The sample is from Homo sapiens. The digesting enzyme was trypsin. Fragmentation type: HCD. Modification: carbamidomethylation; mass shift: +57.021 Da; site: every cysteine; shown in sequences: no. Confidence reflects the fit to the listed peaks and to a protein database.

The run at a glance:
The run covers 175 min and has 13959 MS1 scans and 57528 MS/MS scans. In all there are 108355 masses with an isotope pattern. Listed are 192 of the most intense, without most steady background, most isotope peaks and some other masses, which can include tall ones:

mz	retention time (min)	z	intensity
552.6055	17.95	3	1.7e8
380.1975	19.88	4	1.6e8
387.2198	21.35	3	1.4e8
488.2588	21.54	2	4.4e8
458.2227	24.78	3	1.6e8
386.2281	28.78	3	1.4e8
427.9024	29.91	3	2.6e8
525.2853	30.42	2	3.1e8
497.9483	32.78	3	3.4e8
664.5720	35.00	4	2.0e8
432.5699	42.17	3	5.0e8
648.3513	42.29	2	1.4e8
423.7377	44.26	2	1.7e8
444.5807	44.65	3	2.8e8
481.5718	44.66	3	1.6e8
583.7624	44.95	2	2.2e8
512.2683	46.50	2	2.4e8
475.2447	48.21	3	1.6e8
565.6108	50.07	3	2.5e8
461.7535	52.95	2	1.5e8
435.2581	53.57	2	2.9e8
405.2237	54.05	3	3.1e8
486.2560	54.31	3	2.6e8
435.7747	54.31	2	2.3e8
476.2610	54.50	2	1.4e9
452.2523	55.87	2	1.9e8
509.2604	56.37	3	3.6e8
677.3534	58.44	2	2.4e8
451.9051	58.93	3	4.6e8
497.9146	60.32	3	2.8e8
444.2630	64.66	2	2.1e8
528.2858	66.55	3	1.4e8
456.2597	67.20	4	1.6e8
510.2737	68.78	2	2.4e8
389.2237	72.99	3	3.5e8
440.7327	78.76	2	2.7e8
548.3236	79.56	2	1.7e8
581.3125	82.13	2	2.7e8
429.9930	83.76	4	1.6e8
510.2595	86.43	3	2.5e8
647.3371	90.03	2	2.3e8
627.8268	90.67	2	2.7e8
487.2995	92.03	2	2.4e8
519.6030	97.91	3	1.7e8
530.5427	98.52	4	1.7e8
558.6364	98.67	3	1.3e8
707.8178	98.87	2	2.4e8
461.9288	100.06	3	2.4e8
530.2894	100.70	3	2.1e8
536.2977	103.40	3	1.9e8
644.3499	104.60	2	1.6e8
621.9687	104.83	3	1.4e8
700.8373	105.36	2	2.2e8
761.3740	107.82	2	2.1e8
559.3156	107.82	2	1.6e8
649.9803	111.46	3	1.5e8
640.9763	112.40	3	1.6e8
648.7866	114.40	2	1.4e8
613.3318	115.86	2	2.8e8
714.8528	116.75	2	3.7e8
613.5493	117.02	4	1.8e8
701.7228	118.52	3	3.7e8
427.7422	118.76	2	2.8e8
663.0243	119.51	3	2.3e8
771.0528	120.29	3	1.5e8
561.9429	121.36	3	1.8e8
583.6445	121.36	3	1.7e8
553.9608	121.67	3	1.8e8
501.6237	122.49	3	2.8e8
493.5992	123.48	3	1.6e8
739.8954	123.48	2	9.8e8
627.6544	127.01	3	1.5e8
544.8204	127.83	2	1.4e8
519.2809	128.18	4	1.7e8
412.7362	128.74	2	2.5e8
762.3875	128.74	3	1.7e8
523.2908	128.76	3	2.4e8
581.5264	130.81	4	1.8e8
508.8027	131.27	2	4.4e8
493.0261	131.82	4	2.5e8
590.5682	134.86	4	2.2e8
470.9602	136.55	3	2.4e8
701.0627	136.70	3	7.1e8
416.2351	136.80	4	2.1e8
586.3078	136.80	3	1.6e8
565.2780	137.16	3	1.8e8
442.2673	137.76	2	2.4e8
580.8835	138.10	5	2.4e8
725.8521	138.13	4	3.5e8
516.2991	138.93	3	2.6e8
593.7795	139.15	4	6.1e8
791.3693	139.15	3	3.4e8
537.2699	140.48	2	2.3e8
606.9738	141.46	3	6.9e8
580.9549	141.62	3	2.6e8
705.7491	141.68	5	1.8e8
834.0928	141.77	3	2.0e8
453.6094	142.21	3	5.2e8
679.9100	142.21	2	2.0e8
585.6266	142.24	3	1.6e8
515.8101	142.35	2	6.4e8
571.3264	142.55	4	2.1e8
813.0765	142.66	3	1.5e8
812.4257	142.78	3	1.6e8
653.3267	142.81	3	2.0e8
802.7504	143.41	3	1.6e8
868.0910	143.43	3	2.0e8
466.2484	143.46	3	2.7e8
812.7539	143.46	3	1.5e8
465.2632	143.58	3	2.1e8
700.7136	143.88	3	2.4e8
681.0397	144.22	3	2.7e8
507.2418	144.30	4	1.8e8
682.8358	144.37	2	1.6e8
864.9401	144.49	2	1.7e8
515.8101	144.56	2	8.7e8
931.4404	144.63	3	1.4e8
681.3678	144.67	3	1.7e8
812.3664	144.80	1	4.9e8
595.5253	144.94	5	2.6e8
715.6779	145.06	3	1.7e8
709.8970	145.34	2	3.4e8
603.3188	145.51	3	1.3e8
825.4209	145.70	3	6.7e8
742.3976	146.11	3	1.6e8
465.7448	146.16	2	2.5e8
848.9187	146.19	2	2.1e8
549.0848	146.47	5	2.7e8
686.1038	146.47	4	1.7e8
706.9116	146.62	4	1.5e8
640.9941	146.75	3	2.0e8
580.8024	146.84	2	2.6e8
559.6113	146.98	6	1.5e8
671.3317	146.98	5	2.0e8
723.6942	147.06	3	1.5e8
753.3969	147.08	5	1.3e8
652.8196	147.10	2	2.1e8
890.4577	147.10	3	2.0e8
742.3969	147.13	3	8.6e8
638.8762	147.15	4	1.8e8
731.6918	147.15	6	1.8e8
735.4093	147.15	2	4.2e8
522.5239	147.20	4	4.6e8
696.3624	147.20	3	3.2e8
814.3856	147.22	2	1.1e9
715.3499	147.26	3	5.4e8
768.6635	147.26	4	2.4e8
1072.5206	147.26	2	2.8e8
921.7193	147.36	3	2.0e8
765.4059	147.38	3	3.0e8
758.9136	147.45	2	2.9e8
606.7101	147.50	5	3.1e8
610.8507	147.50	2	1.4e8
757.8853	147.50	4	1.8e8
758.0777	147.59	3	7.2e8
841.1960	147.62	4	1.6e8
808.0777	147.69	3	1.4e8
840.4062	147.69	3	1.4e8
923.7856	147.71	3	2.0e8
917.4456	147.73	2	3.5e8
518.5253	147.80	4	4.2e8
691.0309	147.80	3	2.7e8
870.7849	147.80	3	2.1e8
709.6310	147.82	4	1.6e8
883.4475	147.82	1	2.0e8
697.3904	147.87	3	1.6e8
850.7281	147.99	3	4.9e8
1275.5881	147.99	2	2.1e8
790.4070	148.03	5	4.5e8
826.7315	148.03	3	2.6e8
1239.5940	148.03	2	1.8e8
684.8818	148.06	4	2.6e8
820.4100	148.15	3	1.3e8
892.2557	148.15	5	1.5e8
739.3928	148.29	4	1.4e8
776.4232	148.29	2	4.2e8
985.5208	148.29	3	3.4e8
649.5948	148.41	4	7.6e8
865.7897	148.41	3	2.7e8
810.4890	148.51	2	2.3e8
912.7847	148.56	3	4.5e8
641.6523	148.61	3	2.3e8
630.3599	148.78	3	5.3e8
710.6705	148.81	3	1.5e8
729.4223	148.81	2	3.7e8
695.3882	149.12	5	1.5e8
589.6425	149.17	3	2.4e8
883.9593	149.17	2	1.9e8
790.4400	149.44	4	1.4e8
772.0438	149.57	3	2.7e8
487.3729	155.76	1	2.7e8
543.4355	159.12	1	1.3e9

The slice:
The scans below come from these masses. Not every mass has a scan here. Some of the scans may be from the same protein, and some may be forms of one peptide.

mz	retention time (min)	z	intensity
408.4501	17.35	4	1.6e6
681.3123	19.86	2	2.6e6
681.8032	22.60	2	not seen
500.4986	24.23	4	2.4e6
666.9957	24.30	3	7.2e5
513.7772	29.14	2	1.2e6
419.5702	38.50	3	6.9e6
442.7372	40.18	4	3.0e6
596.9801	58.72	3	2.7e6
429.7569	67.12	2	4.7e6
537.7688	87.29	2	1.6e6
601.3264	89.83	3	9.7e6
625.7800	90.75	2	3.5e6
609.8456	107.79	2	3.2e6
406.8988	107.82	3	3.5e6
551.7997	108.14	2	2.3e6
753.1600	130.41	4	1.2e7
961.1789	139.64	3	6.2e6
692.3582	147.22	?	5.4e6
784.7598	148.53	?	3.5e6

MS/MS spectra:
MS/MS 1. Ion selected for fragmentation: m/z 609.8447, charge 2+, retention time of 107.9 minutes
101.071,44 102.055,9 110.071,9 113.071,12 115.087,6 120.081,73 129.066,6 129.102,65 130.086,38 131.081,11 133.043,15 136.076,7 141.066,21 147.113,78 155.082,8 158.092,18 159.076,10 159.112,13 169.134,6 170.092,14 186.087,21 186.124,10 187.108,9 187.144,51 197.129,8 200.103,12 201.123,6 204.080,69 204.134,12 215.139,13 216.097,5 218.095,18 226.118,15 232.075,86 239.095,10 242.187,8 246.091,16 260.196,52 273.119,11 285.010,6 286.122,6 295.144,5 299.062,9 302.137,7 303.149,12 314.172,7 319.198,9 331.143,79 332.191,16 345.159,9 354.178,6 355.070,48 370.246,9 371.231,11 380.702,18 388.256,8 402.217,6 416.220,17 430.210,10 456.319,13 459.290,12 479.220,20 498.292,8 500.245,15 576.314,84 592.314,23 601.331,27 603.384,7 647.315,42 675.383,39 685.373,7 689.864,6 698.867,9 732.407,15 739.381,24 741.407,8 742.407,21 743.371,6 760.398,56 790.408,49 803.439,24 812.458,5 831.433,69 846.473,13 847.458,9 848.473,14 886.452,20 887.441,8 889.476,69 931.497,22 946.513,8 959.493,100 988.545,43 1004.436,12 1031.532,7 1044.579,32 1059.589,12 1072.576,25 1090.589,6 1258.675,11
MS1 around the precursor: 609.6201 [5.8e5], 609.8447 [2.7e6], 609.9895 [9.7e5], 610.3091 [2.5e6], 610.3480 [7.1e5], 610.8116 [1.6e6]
Peak assignments: 959.49 [b8], 147.11 [y1], 120.08 [F immonium], 831.43 [b7], 129.10 [y1-H2O], 760.40 [b6], 260.20 [y2], 101.07 [Q immonium], 647.32 [b5], 130.09 [y1-NH3], 1044.58 [y9-H2O], 601.33 [precursor-NH3++], 1072.58 [b9], 803.44 [a7], 931.50 [a8], 380.70 [b6++], 416.22 [b7++], 732.41 [a6], 500.25 [b4], 459.29 [y4], 371.23 [y3-NH3], 102.06 [E immonium], 370.25 [y3-H2O], 242.19 [y2-H2O], 388.26 [y3], 743.37 [b6-NH3], 354.18 [b3-NH3]
Leading candidate: RDVEFLAQLK
Confidence in the match: secure, 99%
Likely interfering peptide: CAVVDVPFGGAK (2+), giving 232.08 [b2], 331.14 [b3], 332.19 [y4], 430.21 [b4], 576.31 [y6], 675.38 [y7], 790.41 [y8], 889.48 [y9], 988.55 [y10]

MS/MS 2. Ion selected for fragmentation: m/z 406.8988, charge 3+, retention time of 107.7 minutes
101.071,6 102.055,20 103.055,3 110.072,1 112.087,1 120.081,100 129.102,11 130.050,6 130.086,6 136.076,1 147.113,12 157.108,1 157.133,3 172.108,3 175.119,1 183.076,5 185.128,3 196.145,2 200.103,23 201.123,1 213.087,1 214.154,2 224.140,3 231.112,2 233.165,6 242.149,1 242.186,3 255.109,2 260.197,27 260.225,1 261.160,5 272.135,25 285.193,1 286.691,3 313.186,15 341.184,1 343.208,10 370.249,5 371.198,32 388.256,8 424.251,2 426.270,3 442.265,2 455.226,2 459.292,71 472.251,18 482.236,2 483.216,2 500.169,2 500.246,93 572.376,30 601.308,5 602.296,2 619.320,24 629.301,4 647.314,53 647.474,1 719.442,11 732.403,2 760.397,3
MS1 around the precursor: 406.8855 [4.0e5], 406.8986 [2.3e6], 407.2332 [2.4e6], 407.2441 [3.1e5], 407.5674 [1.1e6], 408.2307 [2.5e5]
Same neutral mass as scan 1, at another charge and at about the same time. The peaks in common include that scan's b4, b5, b6, y1, y2, y3 and y4.
Peak assignments: 120.08 [F immonium], 500.25 [b4], 459.29 [y4], 647.31 [b5], 572.38 [y5], 260.20 [y2], 272.14 [b2], 619.32 [a5], 200.10 [internal-AQ], 102.06 [E immonium], 472.25 [a4], 313.19 [internal-LAQ], 147.11 [y1], 719.44 [y6], 129.10 [y1-H2O], 343.21 [a3], 388.26 [y3], 233.17 [internal-FL-CO], 130.09 [y1-NH3], 101.07 [Q immonium], 261.16 [internal-FL], 629.30 [b5-H2O], 185.13 [internal-LA], 157.13 [internal-LA-CO], 760.40 [b6], 172.11 [internal-AQ-CO], 286.69 [y5++], 242.19 [y2-H2O], 426.27 [internal-LAQL], 482.24 [b4-H2O], 442.27 [y4-NH3], 483.22 [b4-NH3], 255.11 [b2-NH3], 214.15 [internal-QL-CO], 732.40 [a6], 112.09 [R-NH3 immonium], 242.15 [internal-QL]
Leading candidate: RDVEFLAQLK
Confidence in the match: secure, 99%

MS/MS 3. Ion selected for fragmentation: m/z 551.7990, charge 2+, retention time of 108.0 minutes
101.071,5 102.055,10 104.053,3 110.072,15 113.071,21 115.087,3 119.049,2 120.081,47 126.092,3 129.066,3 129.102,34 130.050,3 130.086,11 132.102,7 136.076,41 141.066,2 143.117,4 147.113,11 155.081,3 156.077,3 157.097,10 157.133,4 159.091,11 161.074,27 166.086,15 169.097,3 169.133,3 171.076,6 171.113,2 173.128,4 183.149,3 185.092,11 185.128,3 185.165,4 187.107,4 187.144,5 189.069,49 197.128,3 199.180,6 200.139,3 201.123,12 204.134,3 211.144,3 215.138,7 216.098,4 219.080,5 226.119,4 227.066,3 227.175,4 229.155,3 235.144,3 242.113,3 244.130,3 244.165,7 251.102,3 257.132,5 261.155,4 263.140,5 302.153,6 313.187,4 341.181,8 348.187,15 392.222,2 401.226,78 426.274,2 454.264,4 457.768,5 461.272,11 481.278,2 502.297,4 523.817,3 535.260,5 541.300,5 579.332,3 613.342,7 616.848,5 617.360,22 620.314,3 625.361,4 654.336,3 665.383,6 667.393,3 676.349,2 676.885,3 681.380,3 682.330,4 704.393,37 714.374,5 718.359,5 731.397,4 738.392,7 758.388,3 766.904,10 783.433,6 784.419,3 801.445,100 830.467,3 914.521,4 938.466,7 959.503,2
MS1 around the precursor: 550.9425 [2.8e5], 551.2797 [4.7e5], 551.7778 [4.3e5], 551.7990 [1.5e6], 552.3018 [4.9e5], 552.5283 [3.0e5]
Peak assignments: 801.45 [y9], 401.23 [y9++], 189.07 [b2], 704.39 [y8], 129.10 [y1-H2O], 161.07 [a2], 617.36 [y7], 348.19 [y4], 201.12 [internal-LS], 461.27 [y5], 147.11 [y1], 130.09 [y1-NH3], 185.09 [internal-PS], 157.10 [internal-GV], 341.18 [internal-PSGV], 302.15 [b3], 783.43 [y9-H2O], 541.30 [internal-PSGVLS], 457.77 [y10++], 173.13 [internal-LS-CO], 914.52 [y10], 261.16 [y3], 454.26 [internal-PSGVL], 187.11 [y2-NH3], 204.13 [y2], 242.11 [internal-PSG], 211.14 [internal-LP], 244.13 [y3-NH3], 104.05 [M immonium], 784.42 [y9-NH3], 183.15 [internal-LP-CO], 392.22 [y9-H2O++]
Leading candidate: GMLPSGVLSGGK
Confidence in the match: secure, 99%

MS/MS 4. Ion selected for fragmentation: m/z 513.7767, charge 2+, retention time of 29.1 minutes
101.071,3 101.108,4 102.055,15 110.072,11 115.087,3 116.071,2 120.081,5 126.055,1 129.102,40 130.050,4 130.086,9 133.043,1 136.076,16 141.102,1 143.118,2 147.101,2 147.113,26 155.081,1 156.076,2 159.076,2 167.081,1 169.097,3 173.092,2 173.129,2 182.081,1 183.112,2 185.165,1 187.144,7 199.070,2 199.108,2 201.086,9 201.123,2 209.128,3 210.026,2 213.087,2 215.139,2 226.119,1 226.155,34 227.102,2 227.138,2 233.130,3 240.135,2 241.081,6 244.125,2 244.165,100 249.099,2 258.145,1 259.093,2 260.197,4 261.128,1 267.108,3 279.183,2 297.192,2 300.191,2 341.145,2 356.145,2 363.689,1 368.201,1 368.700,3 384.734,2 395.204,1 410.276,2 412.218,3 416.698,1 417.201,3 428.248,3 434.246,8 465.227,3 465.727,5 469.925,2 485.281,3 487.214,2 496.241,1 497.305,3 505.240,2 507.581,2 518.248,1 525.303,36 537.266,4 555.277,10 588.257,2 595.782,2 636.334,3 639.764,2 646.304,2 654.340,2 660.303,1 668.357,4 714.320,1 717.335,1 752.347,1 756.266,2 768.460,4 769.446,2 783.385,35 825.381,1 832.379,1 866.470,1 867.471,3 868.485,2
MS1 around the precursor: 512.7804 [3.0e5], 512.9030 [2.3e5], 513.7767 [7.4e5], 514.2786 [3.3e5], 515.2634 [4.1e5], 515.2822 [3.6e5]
Peak assignments: 244.17 [y2], 129.10 [y1-H2O], 525.30 [y5-H2O], 783.39 [b7], 226.16 [y2-H2O], 147.11 [y1], 102.06 [a1], 555.28 [b5], 130.09 [y1-NH3], 241.08 [b2-H2O], 101.11 [K immonium], 768.46 [y7], 130.05 [b1], 668.36 [b6], 537.27 [b5-H2O], 428.25 [internal-KAID], 297.19 [internal-PKA], 199.11 [internal-EP-CO], 410.28 [internal-PKAI], 384.73 [y7++], 356.15 [b3], 227.14 [y2-NH3], 227.10 [internal-EP], 259.09 [b2], 213.09 [internal-DP]
Leading candidate: [Acetyl]-SEPKAIDPK
Confidence in the match: secure, 99%

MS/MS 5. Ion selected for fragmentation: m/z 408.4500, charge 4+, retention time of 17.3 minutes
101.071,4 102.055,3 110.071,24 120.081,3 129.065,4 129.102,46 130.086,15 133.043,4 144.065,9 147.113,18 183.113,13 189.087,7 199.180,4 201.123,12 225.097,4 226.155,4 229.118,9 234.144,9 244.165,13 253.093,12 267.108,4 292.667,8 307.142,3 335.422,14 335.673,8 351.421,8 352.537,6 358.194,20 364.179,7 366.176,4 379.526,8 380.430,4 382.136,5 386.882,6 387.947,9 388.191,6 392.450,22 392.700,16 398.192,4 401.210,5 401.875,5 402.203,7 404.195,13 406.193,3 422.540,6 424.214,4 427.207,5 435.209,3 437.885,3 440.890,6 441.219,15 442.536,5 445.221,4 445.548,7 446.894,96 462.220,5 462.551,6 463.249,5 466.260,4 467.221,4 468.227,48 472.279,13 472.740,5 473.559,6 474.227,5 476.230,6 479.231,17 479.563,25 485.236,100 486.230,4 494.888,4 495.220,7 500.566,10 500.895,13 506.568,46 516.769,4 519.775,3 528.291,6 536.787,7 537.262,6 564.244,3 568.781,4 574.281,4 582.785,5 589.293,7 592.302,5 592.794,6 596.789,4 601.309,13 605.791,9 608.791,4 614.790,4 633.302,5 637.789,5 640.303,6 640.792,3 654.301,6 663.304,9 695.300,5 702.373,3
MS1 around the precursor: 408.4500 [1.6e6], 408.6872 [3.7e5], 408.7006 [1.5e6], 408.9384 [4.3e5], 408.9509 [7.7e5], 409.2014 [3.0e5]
Peak assignments: 468.23 [y11+++], 506.57 [y12+++], 129.10 [y1-H2O], 110.07 [H immonium], 392.45 [precursor-CH4SO++++], 147.11 [y1], 392.70 [precursor-CH4SO++++ iso1], 130.09 [y1-NH3], 601.31 [y10-CH4SO++], 404.20 [precursor-NH3++++], 201.12 [a2], 229.12 [b2], 379.53 [y9+++], 351.42 [y11++++], 536.79 [y9-CH4SO++], 495.22 [b4], 422.54 [y10+++], 382.14 [internal-DHE], 633.30 [y10++], 366.18 [b3], 133.04 [C(cam) immonium], 568.78 [y9++], 467.22 [a4], 102.06 [E immonium], 564.24 [y5], 307.14 [y2]
Leading candidate: LDHEIRM[Oxidation]REGACK
Confidence in the match: secure, 99%

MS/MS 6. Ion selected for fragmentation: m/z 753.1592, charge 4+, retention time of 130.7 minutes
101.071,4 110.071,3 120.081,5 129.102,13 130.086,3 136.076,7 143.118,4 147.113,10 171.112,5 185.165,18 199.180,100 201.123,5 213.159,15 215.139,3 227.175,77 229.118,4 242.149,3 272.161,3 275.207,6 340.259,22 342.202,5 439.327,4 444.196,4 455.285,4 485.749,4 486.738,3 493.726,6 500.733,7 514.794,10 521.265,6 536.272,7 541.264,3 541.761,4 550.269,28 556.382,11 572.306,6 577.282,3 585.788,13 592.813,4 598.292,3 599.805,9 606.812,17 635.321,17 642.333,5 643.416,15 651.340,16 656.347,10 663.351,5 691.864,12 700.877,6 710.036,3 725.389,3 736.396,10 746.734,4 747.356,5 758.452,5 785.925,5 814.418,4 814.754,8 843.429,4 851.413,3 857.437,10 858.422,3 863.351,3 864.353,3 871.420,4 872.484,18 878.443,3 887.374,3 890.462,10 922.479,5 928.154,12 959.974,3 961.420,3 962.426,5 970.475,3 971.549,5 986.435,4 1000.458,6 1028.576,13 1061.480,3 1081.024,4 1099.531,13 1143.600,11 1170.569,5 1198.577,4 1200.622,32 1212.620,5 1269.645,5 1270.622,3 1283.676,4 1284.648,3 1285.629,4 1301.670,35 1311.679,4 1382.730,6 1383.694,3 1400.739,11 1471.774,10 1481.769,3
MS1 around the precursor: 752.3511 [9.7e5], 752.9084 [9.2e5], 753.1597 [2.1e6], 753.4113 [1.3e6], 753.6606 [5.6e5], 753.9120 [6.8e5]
Peak assignments: 199.18 [a2], 227.18 [b2], 1301.67 [y13], 1200.62 [y12], 340.26 [b3], 185.17 [internal-IV-CO], 872.48 [y8], 651.34 [y13++], 213.16 [internal-IV], 643.42 [y6], 1028.58 [y10], 129.10 [y1-H2O], 928.15 [y27+++], 691.86 [y14-H2O++], 1143.60 [y11], 1400.74 [y14], 556.38 [y5], 857.44 [y25+++], 147.11 [y1], 514.79 [y10++], 736.40 [y15++], 890.46 [y26+++], 1471.77 [y15], 814.75 [y24+++ iso1], 1382.73 [y14-H2O], 700.88 [y14++], 572.31 [y11++], 275.21 [y2], 785.93 [y16++], 201.12 [internal-VT], 642.33 [y13-H2O++], 663.35 [b12++], 971.55 [y9], 342.20 [internal-IVE], 171.11 [internal-VA], 1212.62 [y24-NH3++], 101.07 [Q immonium], 814.42 [y24+++], 143.12 [internal-VA-CO], 229.12 [internal-VE], 455.29 [internal-IIVE], 439.33 [b4], 1383.69 [y14-NH3], 215.14 [y6+++], 130.09 [y1-NH3], 272.16 [internal-AVT], 1284.65 [y13-NH3], 242.15 [internal-GAI]
Leading candidate: LIIVEGCQRQGAIVAVTGDGVNDSPALKK selected as M+1
Confidence in the match: probable, 90%

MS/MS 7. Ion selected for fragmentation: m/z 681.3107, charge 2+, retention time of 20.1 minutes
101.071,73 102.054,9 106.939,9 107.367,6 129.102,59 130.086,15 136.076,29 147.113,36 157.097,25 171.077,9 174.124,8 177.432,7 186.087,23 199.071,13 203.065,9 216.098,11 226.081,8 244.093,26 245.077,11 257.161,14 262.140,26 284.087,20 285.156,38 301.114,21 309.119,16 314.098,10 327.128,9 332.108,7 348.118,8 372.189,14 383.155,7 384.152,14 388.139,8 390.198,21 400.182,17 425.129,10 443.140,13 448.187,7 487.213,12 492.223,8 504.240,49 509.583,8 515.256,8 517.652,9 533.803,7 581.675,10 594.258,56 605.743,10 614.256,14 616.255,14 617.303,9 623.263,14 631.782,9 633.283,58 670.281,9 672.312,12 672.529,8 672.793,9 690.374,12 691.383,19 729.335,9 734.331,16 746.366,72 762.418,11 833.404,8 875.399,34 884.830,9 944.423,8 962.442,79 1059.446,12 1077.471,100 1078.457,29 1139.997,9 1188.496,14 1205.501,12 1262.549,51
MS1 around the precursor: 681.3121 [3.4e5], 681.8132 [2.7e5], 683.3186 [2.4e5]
Peak assignments: 1077.47 [y9], 962.44 [y8], 101.07 [Q immonium], 746.37 [y6], 129.10 [a2], 633.28 [y5], 594.26 [y10-H2O++], 1262.55 [y11], 504.24 [y4], 285.16 [b3], 147.11 [y1], 244.09 [internal-QD], 262.14 [y2], 157.10 [b2], 186.09 [internal-GQ], 390.20 [y3], 301.11 [internal-GQD], 400.18 [b4], 130.09 [y1-NH3], 623.26 [y11-NH3++], 372.19 [y3-H2O], 1188.50 [y10-NH3], 616.26 [b6], 257.16 [a3], 487.21 [b5], 672.31 [precursor-H2O++], 216.10 [internal-QD-CO], 314.10 [internal-DSE-H2O], 631.78 [y11++], 102.05 [E immonium], 203.07 [internal-DS], 729.34 [b7], 672.79 [precursor-NH3++], 944.42 [y8-H2O], 383.16 [b4-NH3], 332.11 [internal-DSE]
Leading candidate: VGQDSELENQDK
Confidence in the match: secure, 99%

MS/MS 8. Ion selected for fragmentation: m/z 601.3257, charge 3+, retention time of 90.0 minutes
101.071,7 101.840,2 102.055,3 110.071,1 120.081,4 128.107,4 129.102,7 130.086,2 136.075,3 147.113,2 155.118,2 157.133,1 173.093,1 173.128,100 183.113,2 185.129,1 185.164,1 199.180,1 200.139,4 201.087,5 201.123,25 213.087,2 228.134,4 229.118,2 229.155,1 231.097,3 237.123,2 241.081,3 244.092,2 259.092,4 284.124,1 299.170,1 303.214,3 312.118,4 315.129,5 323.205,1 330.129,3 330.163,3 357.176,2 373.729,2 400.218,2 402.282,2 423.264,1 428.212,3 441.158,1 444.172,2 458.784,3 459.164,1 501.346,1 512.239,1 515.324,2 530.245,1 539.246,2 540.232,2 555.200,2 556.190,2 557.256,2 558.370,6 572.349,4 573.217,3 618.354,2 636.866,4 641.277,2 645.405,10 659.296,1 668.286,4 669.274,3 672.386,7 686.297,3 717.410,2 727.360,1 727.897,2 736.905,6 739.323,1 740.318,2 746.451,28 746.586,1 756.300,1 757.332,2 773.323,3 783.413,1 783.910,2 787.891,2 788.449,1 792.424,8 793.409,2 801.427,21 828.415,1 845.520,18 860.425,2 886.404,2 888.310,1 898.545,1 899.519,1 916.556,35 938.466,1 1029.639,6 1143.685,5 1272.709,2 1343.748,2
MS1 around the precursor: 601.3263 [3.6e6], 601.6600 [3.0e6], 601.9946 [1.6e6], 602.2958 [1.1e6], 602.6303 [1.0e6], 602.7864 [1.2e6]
Peak assignments: 173.13 [a2], 916.56 [y9], 746.45 [y7], 201.12 [b2], 801.43 [y15++], 845.52 [y8], 645.41 [y6], 792.42 [y15-H2O++], 129.10 [y1-H2O], 672.39 [y13++], 558.37 [y5], 736.91 [y14++], 1029.64 [y10], 201.09 [internal-EA], 315.13 [internal-AEN], 1143.69 [y11], 259.09 [internal-EE], 200.14 [internal-NI-CO], 572.35 [y11++], 228.13 [internal-NI], 312.12 [internal-EEA-H2O], 636.87 [y12++], 102.06 [E immonium], 231.10 [internal-EE-CO], 330.13 [internal-EEA], 458.78 [y9++], 241.08 [internal-EE-H2O], 330.16 [b3], 303.21 [y2], 773.32 [b7], 428.21 [internal-AENI], 244.09 [internal-EN], 147.11 [y1], 183.11 [b2-H2O], 229.12 [internal-VE], 641.28 [b6-H2O], 727.90 [y14-H2O++], 357.18 [internal-ENI], 1343.75 [y13], 373.73 [y7++], 402.28 [y3], 130.09 [y1-NH3], 444.17 [internal-EAEN], 515.32 [y10++], 886.40 [b8], 185.13 [internal-IA], 501.35 [y4], 530.25 [b5], 899.52 [y9-NH3], 299.17 [internal-NIA], 157.13 [internal-IA-CO], 173.09 [internal-EA-CO], 756.30 [b7-NH3], 898.55 [y9-H2O], 512.24 [b5-H2O], 323.21 [y6++], 423.26 [y8++]
Leading candidate: TVEEAENIAVTSGVVRK
Confidence in the match: secure, 99%

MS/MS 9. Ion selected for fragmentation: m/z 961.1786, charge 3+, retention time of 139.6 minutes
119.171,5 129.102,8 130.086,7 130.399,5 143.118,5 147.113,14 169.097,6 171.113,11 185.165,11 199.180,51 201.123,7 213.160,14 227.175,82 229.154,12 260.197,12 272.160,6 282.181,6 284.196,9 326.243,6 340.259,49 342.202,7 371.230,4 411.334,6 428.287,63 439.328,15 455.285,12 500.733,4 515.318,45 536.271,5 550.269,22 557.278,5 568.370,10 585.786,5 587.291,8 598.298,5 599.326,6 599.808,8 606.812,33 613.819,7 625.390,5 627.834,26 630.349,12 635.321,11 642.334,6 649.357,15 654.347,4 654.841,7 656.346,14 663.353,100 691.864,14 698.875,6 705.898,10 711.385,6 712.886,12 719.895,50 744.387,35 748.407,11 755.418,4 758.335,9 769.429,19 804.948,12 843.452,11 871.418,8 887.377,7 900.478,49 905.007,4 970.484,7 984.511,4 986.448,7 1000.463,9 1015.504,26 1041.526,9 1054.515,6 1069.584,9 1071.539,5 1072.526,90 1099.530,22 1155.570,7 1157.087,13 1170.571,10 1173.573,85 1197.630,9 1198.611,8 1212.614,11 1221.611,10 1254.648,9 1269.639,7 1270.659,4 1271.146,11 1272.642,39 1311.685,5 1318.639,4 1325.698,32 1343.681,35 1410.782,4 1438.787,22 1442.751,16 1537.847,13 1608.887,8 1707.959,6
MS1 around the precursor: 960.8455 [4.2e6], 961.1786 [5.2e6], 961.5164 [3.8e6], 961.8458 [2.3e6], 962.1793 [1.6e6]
Peak assignments: 663.35 [b12++], 1072.53 [y11], 1173.57 [y12], 227.18 [b2], 428.29 [y4], 199.18 [a2], 719.90 [b13++], 900.48 [y9], 340.26 [b3], 515.32 [y5], 1272.64 [y13], 744.39 [y7], 1343.68 [y14], 1325.70 [b12], 1015.50 [y10], 627.83 [b11++], 1438.79 [b13], 769.43 [b14++], 1442.75 [y15], 439.33 [b4], 147.11 [y1], 213.16 [internal-IV], 1157.09 [y23++], 1537.85 [b14], 260.20 [y2], 804.95 [b15++], 630.35 [y6], 455.29 [internal-IIVE], 1271.15 [y25++], 171.11 [internal-VA], 185.17 [internal-IV-CO], 843.45 [y8], 1221.61 [y24++], 568.37 [b5], 1069.58 [b9], 284.20 [internal-AIV], 1197.63 [b10], 1608.89 [b15], 129.10 [y1-H2O], 587.29 [y12++], 201.12 [internal-VT], 654.84 [b12-NH3++], 342.20 [internal-IVE], 130.09 [y1-NH3], 1155.57 [y12-H2O], 411.33 [a4], 326.24 [internal-IIV], 169.10 [internal-PA], 282.18 [internal-PAL], 599.33 [b10++], 1707.96 [b16], 711.39 [b13-NH3++], 272.16 [internal-AVT], 1054.52 [y11-H2O], 143.12 [internal-VA-CO], 625.39 [b6], 1410.78 [a13], 371.23 [internal-VAVT], 654.35 [b12-H2O++], 905.01 [b17++]
Leading candidate: LIIVEGCQRQGAIVAVTGDGVNDSPALK selected as M+1
Confidence in the match: probable, 90%

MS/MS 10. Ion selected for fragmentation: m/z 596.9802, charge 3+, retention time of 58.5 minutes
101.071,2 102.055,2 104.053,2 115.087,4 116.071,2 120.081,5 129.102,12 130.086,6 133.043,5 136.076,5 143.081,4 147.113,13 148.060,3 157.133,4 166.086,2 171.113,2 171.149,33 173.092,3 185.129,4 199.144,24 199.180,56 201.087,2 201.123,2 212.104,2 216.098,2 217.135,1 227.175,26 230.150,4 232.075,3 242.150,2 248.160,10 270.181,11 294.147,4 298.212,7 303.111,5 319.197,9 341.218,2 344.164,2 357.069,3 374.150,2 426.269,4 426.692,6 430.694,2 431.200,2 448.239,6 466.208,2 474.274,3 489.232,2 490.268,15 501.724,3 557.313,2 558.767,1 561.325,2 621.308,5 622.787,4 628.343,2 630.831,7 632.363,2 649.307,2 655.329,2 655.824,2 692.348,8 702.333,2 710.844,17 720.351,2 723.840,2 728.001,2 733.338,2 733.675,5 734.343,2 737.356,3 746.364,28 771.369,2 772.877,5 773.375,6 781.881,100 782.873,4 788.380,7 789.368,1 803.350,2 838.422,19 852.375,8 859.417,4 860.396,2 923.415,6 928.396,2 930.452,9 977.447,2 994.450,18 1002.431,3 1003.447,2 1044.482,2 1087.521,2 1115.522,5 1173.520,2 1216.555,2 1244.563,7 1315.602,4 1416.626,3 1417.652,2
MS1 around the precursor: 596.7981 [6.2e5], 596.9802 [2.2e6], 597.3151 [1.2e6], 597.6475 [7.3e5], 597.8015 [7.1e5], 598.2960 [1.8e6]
Peak assignments: 781.88 [y14++], 199.18 [a2], 746.36 [y13++], 227.18 [b2], 838.42 [y15++], 710.84 [y12++], 147.11 [y1], 129.10 [y1-H2O], 248.16 [y2], 319.20 [y3], 630.83 [y11++], 298.21 [b3], 773.38 [y14-NH3++], 448.24 [y4], 130.09 [y1-NH3], 133.04 [C(cam) immonium], 303.11 [internal-AAC], 772.88 [y14-H2O++], 157.13 [internal-LA-CO], 143.08 [internal-AA], 115.09 [internal-AA-CO], 230.15 [y2-H2O], 185.13 [internal-LA], 232.08 [internal-AC], 173.09 [internal-AT], 737.36 [y13-H2O++], 102.06 [E immonium], 561.33 [y5], 101.07 [Q immonium], 702.33 [y12-NH3++], 632.36 [y6], 201.09 [internal-EA], 216.10 [internal-SQ], 116.07 [y2-NH3++]
Leading candidate: LLAACSQREQALEATK
Confidence in the match: secure, 99%

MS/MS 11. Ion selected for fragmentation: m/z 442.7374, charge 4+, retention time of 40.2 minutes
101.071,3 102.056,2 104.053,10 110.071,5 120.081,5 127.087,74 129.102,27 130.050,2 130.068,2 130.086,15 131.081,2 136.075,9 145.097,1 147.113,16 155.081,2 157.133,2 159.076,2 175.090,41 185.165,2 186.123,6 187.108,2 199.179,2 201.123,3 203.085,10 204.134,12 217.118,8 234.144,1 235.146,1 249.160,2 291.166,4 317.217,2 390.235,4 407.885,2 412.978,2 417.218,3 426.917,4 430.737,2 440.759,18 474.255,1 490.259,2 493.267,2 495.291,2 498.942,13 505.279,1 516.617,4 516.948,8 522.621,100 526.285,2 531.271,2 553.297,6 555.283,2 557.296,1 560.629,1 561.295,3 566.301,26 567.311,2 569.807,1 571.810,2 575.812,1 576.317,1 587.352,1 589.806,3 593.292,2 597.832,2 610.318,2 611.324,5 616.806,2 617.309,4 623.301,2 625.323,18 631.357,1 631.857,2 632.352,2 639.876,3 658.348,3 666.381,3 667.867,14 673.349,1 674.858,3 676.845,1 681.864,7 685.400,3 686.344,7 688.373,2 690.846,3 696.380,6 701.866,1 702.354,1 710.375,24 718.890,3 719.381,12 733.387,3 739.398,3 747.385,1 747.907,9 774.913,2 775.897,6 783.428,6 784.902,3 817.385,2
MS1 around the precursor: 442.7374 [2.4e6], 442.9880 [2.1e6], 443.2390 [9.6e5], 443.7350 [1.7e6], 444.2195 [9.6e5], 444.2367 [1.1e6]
Peak assignments: 522.62 [y14+++], 175.09 [a2], 129.10 [y1-H2O], 566.30 [y15+++], 440.76 [y8++], 147.11 [y1], 130.09 [y1-NH3], 498.94 [y13+++], 204.13 [y2], 203.09 [b2], 104.05 [M immonium], 747.91 [y13++], 783.43 [y14++], 186.12 [y2-H2O], 110.07 [H immonium], 426.92 [y11+++], 739.40 [y13-NH3++], 101.07 [Q immonium], 639.88 [y11++], 317.22 [y3], 102.06 [E immonium], 774.91 [y14-NH3++], 187.11 [y2-NH3], 159.08 [internal-AS], 131.08 [internal-AS-CO], 631.86 [y11-NH3++ iso1], 631.36 [y11-NH3++], 587.35 [y6], 505.28 [y9++]
Leading candidate: AMASELREHRAAQLGK
Confidence in the match: secure, 99%

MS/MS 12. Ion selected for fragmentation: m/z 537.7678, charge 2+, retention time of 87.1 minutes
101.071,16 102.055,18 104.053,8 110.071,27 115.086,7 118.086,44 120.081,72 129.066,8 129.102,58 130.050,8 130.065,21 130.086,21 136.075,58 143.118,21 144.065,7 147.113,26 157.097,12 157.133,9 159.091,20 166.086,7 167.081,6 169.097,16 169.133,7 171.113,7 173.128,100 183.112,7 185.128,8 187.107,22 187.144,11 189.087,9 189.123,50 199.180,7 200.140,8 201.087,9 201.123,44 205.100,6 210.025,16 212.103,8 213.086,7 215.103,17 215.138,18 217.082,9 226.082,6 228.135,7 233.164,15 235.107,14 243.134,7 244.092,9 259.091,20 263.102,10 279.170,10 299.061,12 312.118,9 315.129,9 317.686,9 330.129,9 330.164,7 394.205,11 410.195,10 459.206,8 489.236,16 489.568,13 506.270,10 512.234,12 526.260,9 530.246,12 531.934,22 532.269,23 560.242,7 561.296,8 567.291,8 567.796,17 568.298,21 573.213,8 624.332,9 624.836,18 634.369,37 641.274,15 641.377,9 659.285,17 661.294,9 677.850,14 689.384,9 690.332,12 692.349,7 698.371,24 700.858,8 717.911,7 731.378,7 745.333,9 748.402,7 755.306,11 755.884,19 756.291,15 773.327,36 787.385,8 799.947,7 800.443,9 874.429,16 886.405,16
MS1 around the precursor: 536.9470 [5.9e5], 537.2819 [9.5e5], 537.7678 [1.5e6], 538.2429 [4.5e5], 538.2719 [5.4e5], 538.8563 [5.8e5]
Relative to scan 8, this peptide measures about 727.43 Da lighter. Recurring here: scan 8's b2, b3, b5, b7 and b8. Moved by the same mass: that scan's y8 to 118.09 (y1 here), y9 to 189.12 (y2 here).
Peak assignments: 173.13 [a2], 189.12 [y2], 201.12 [b2], 118.09 [y1], 773.33 [b7], 102.06 [E immonium], 659.29 [b6], 886.41 [b8], 756.29 [b7-NH3], 641.27 [b6-H2O], 530.25 [b5], 512.23 [b5-H2O], 755.31 [b7-H2O], 312.12 [internal-EEA-H2O], 330.13 [internal-EEA], 315.13 [internal-AEN], 745.33 [a7], 459.21 [b4], 171.11 [y2-H2O], 183.11 [b2-H2O], 330.16 [b3]
Leading candidate: TVEEAENIAV
Confidence in the match: secure, 99%

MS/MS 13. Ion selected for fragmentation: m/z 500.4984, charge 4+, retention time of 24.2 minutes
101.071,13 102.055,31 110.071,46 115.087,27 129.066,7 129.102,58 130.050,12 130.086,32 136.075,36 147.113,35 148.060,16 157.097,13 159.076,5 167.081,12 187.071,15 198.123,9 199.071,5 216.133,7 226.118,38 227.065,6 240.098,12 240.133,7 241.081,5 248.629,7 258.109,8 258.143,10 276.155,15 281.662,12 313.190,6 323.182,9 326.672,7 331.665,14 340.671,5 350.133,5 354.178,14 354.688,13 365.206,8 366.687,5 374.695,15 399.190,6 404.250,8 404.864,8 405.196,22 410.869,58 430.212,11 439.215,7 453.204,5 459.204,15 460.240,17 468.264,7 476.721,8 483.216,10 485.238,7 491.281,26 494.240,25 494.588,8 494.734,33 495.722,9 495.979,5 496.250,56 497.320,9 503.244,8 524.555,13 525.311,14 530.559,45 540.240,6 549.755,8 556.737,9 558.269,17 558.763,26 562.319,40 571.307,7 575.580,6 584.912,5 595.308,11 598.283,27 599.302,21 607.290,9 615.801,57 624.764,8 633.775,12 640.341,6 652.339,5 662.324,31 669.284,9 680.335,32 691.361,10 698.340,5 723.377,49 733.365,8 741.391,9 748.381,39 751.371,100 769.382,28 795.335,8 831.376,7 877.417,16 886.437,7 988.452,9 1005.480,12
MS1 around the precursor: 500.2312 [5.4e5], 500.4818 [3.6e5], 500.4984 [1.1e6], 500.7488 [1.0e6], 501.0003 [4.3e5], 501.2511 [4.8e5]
Peak assignments: 751.37 [b7-H2O], 129.10 [y1-H2O], 410.87 [y11+++], 615.80 [y11++], 562.32 [y5], 748.38 [y7], 226.12 [internal-PQ], 147.11 [y1], 494.73 [y9-NH3++], 130.09 [y1-NH3], 680.34 [b6-H2O], 102.06 [a1], 769.38 [b7], 491.28 [y4], 558.76 [y10-NH3++], 494.24 [y9-H2O++], 558.27 [y10-H2O++], 877.42 [y8], 276.16 [y2], 374.70 [y7++], 187.07 [internal-EG], 354.18 [internal-PQQ], 101.07 [Q immonium], 281.66 [y5++], 240.10 [internal-QE-H2O], 1005.48 [y9], 430.21 [y8-H2O++], 483.22 [internal-PQQE], 258.14 [y2-H2O], 691.36 [y6], 669.28 [internal-PQQEGE], 988.45 [y9-NH3], 741.39 [a7], 607.29 [y11-NH3++], 198.12 [internal-PQ-CO], 503.24 [y9++], 404.25 [y3], 258.11 [internal-QE], 216.13 [internal-SK], 248.63 [b4-H2O++], 439.22 [y8++], 227.07 [b2-H2O], 540.24 [internal-PQQEG], 159.08 [internal-SA], 698.34 [b6], 340.67 [b6-H2O++]
Leading candidate: EDLRPSAPQQEGEASKEK
Confidence in the match: secure, 99%

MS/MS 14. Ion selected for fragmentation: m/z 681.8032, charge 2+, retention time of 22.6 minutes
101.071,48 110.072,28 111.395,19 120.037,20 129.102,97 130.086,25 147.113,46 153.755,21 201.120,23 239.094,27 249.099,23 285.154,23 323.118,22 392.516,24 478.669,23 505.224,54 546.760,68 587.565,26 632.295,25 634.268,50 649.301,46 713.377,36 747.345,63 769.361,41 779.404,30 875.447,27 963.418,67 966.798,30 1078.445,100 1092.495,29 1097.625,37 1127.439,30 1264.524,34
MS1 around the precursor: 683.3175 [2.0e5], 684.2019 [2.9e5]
Compared with scan 7, this peptide measures about 0.98 Da heavier. Recurring here: that scan's b3 and y1. Moved by the same mass: scan 7's y4 to 505.22, y5 to 634.27, y6 to 747.35, y8 to 963.42, y9 to 1078.45.
Peak assignments: 1078.45 [y9], 129.10 [a2], 963.42 [y8], 747.35 [y6], 505.22 [y4], 634.27 [y5], 101.07 [Q immonium], 147.11 [y1], 130.09 [y1-NH3], 285.15 [b3]
Leading candidate: VGQDSELEN[Deamidated]QDK
Confidence in the match: favoured, 75%
Also possible: VGQDSELENQ[Deamidated]DK (outside chance, 20%)
These differ only in where the modification sits.

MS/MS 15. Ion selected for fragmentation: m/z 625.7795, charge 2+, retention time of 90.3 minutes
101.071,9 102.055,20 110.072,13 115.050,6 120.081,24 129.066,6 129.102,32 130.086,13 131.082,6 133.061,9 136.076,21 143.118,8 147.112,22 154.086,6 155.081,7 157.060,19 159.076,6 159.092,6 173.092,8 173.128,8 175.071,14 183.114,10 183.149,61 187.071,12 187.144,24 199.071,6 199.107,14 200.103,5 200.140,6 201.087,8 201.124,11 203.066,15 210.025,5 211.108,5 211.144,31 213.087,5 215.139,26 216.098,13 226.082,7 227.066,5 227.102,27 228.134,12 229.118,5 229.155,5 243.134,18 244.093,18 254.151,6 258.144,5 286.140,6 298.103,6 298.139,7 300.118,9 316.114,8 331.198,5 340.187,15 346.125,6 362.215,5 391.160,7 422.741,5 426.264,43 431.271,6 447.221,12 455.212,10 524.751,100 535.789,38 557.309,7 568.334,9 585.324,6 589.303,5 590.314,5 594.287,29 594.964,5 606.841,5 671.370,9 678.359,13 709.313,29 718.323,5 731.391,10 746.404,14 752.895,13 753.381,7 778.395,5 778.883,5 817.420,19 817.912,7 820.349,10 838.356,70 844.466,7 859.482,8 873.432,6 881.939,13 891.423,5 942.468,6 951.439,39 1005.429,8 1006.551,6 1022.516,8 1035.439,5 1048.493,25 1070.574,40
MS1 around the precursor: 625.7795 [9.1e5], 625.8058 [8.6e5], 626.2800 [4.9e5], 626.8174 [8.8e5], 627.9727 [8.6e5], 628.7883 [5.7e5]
Peak assignments: 524.75 [y9++], 838.36 [y7], 951.44 [y8], 129.10 [y1-H2O], 594.29 [y5], 709.31 [y6], 1048.49 [y9], 120.08 [F immonium], 147.11 [y1], 102.06 [E immonium], 203.07 [b2], 340.19 [internal-PLE], 175.07 [a2], 130.09 [y1-NH3], 447.22 [y4], 820.35 [y7-H2O], 455.21 [internal-DPLE], 300.12 [b3], 258.14 [y2-H2O]
Leading candidate: SDPLEDFGNEK
Confidence in the match: secure, 99%

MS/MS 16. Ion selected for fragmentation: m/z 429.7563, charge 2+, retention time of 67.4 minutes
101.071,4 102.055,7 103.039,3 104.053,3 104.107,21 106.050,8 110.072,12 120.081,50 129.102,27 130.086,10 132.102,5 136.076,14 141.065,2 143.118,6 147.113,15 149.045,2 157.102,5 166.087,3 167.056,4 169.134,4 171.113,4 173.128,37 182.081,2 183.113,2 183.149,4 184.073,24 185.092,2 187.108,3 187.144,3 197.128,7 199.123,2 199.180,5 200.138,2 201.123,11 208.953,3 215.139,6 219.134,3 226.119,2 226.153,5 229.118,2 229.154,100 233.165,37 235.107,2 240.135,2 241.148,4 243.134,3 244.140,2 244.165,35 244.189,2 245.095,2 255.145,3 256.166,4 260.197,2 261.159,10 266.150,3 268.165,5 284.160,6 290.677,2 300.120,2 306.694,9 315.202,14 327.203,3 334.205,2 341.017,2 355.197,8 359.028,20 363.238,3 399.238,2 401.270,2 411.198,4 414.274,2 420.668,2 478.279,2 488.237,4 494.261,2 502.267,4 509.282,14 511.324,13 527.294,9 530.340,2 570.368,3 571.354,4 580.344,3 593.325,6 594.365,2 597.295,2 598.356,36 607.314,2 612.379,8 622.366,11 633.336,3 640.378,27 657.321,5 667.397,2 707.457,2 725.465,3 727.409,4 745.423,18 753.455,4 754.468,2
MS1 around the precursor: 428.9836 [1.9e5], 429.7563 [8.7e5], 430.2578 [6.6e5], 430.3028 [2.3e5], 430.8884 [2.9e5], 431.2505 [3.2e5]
Peak assignments: 640.38 [b5], 509.28 [b4-H2O], 201.12 [y2-H2O], 622.37 [b5-H2O], 527.29 [b4], 106.05 [y1], 612.38 [a5], 102.06 [a1], 215.14 [a2], 753.46 [b6], 101.07 [Q immonium], 243.13 [b2], 219.13 [y2], 725.47 [a6], 255.15 [b4-H2O++], 399.24 [b3]
Leading candidate: EIRQLLS
Confidence in the match: probable, 95%

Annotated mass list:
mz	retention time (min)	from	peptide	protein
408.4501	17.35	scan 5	LDHEIRM[Oxidation]REGACK	RTKN
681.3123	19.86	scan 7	VGQDSELENQDK	DYNC1I1
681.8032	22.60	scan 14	VGQDSELEN[Deamidated]QDK (site uncertain)	DYNC1I1
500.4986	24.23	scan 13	EDLRPSAPQQEGEASKEK	SNCG
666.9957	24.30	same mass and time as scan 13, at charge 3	EDLRPSAPQQEGEASKEK	SNCG
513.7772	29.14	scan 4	[Acetyl]-SEPKAIDPK	PPP3CA
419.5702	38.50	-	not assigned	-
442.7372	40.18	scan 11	AMASELREHRAAQLGK	PSD
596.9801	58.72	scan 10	LLAACSQREQALEATK	RTKN
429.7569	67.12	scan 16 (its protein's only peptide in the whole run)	EIRQLLS	SEC24C (rests on one peptide)
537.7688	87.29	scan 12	TVEEAENIAV	SNCG
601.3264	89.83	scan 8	TVEEAENIAVTSGVVRK	SNCG
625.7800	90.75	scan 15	SDPLEDFGNEK	PPP3CA
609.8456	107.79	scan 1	RDVEFLAQLK	PIP4K2B
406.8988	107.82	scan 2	RDVEFLAQLK	PIP4K2B
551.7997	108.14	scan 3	GMLPSGVLSGGK	PPP3CA
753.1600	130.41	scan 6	LIIVEGCQRQGAIVAVTGDGVNDSPALKK selected as M+1	ATP1A1 (or a close relative)
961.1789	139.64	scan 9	LIIVEGCQRQGAIVAVTGDGVNDSPALK selected as M+1	ATP1A1 (or a close relative)
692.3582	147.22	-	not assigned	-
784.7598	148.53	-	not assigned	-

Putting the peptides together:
- Scans 3, 4 and 15: 3 peptides of Protein phosphatase 3 catalytic subunit alpha (PPP3CA, Q08209). These scans cover residues 2-10, 233-243 and 430-441 of its 521 residues.
- Scans 5 and 10: 2 peptides of Rhotekin (RTKN, Q9BST9). These scans cover residues 45-73 of its 563 residues.
- Scans 6 and 9: 2 peptides of Sodium/potassium-transporting ATPase subunit alpha-1 (ATP1A1, P05023). These scans cover residues 699-727 of its 1023 residues. Each could also come from a close relative.
- Scans 8, 12 and 13: 3 peptides of Gamma-synuclein (SNCG, O76070). These scans cover residues 81-115 of its 127 residues.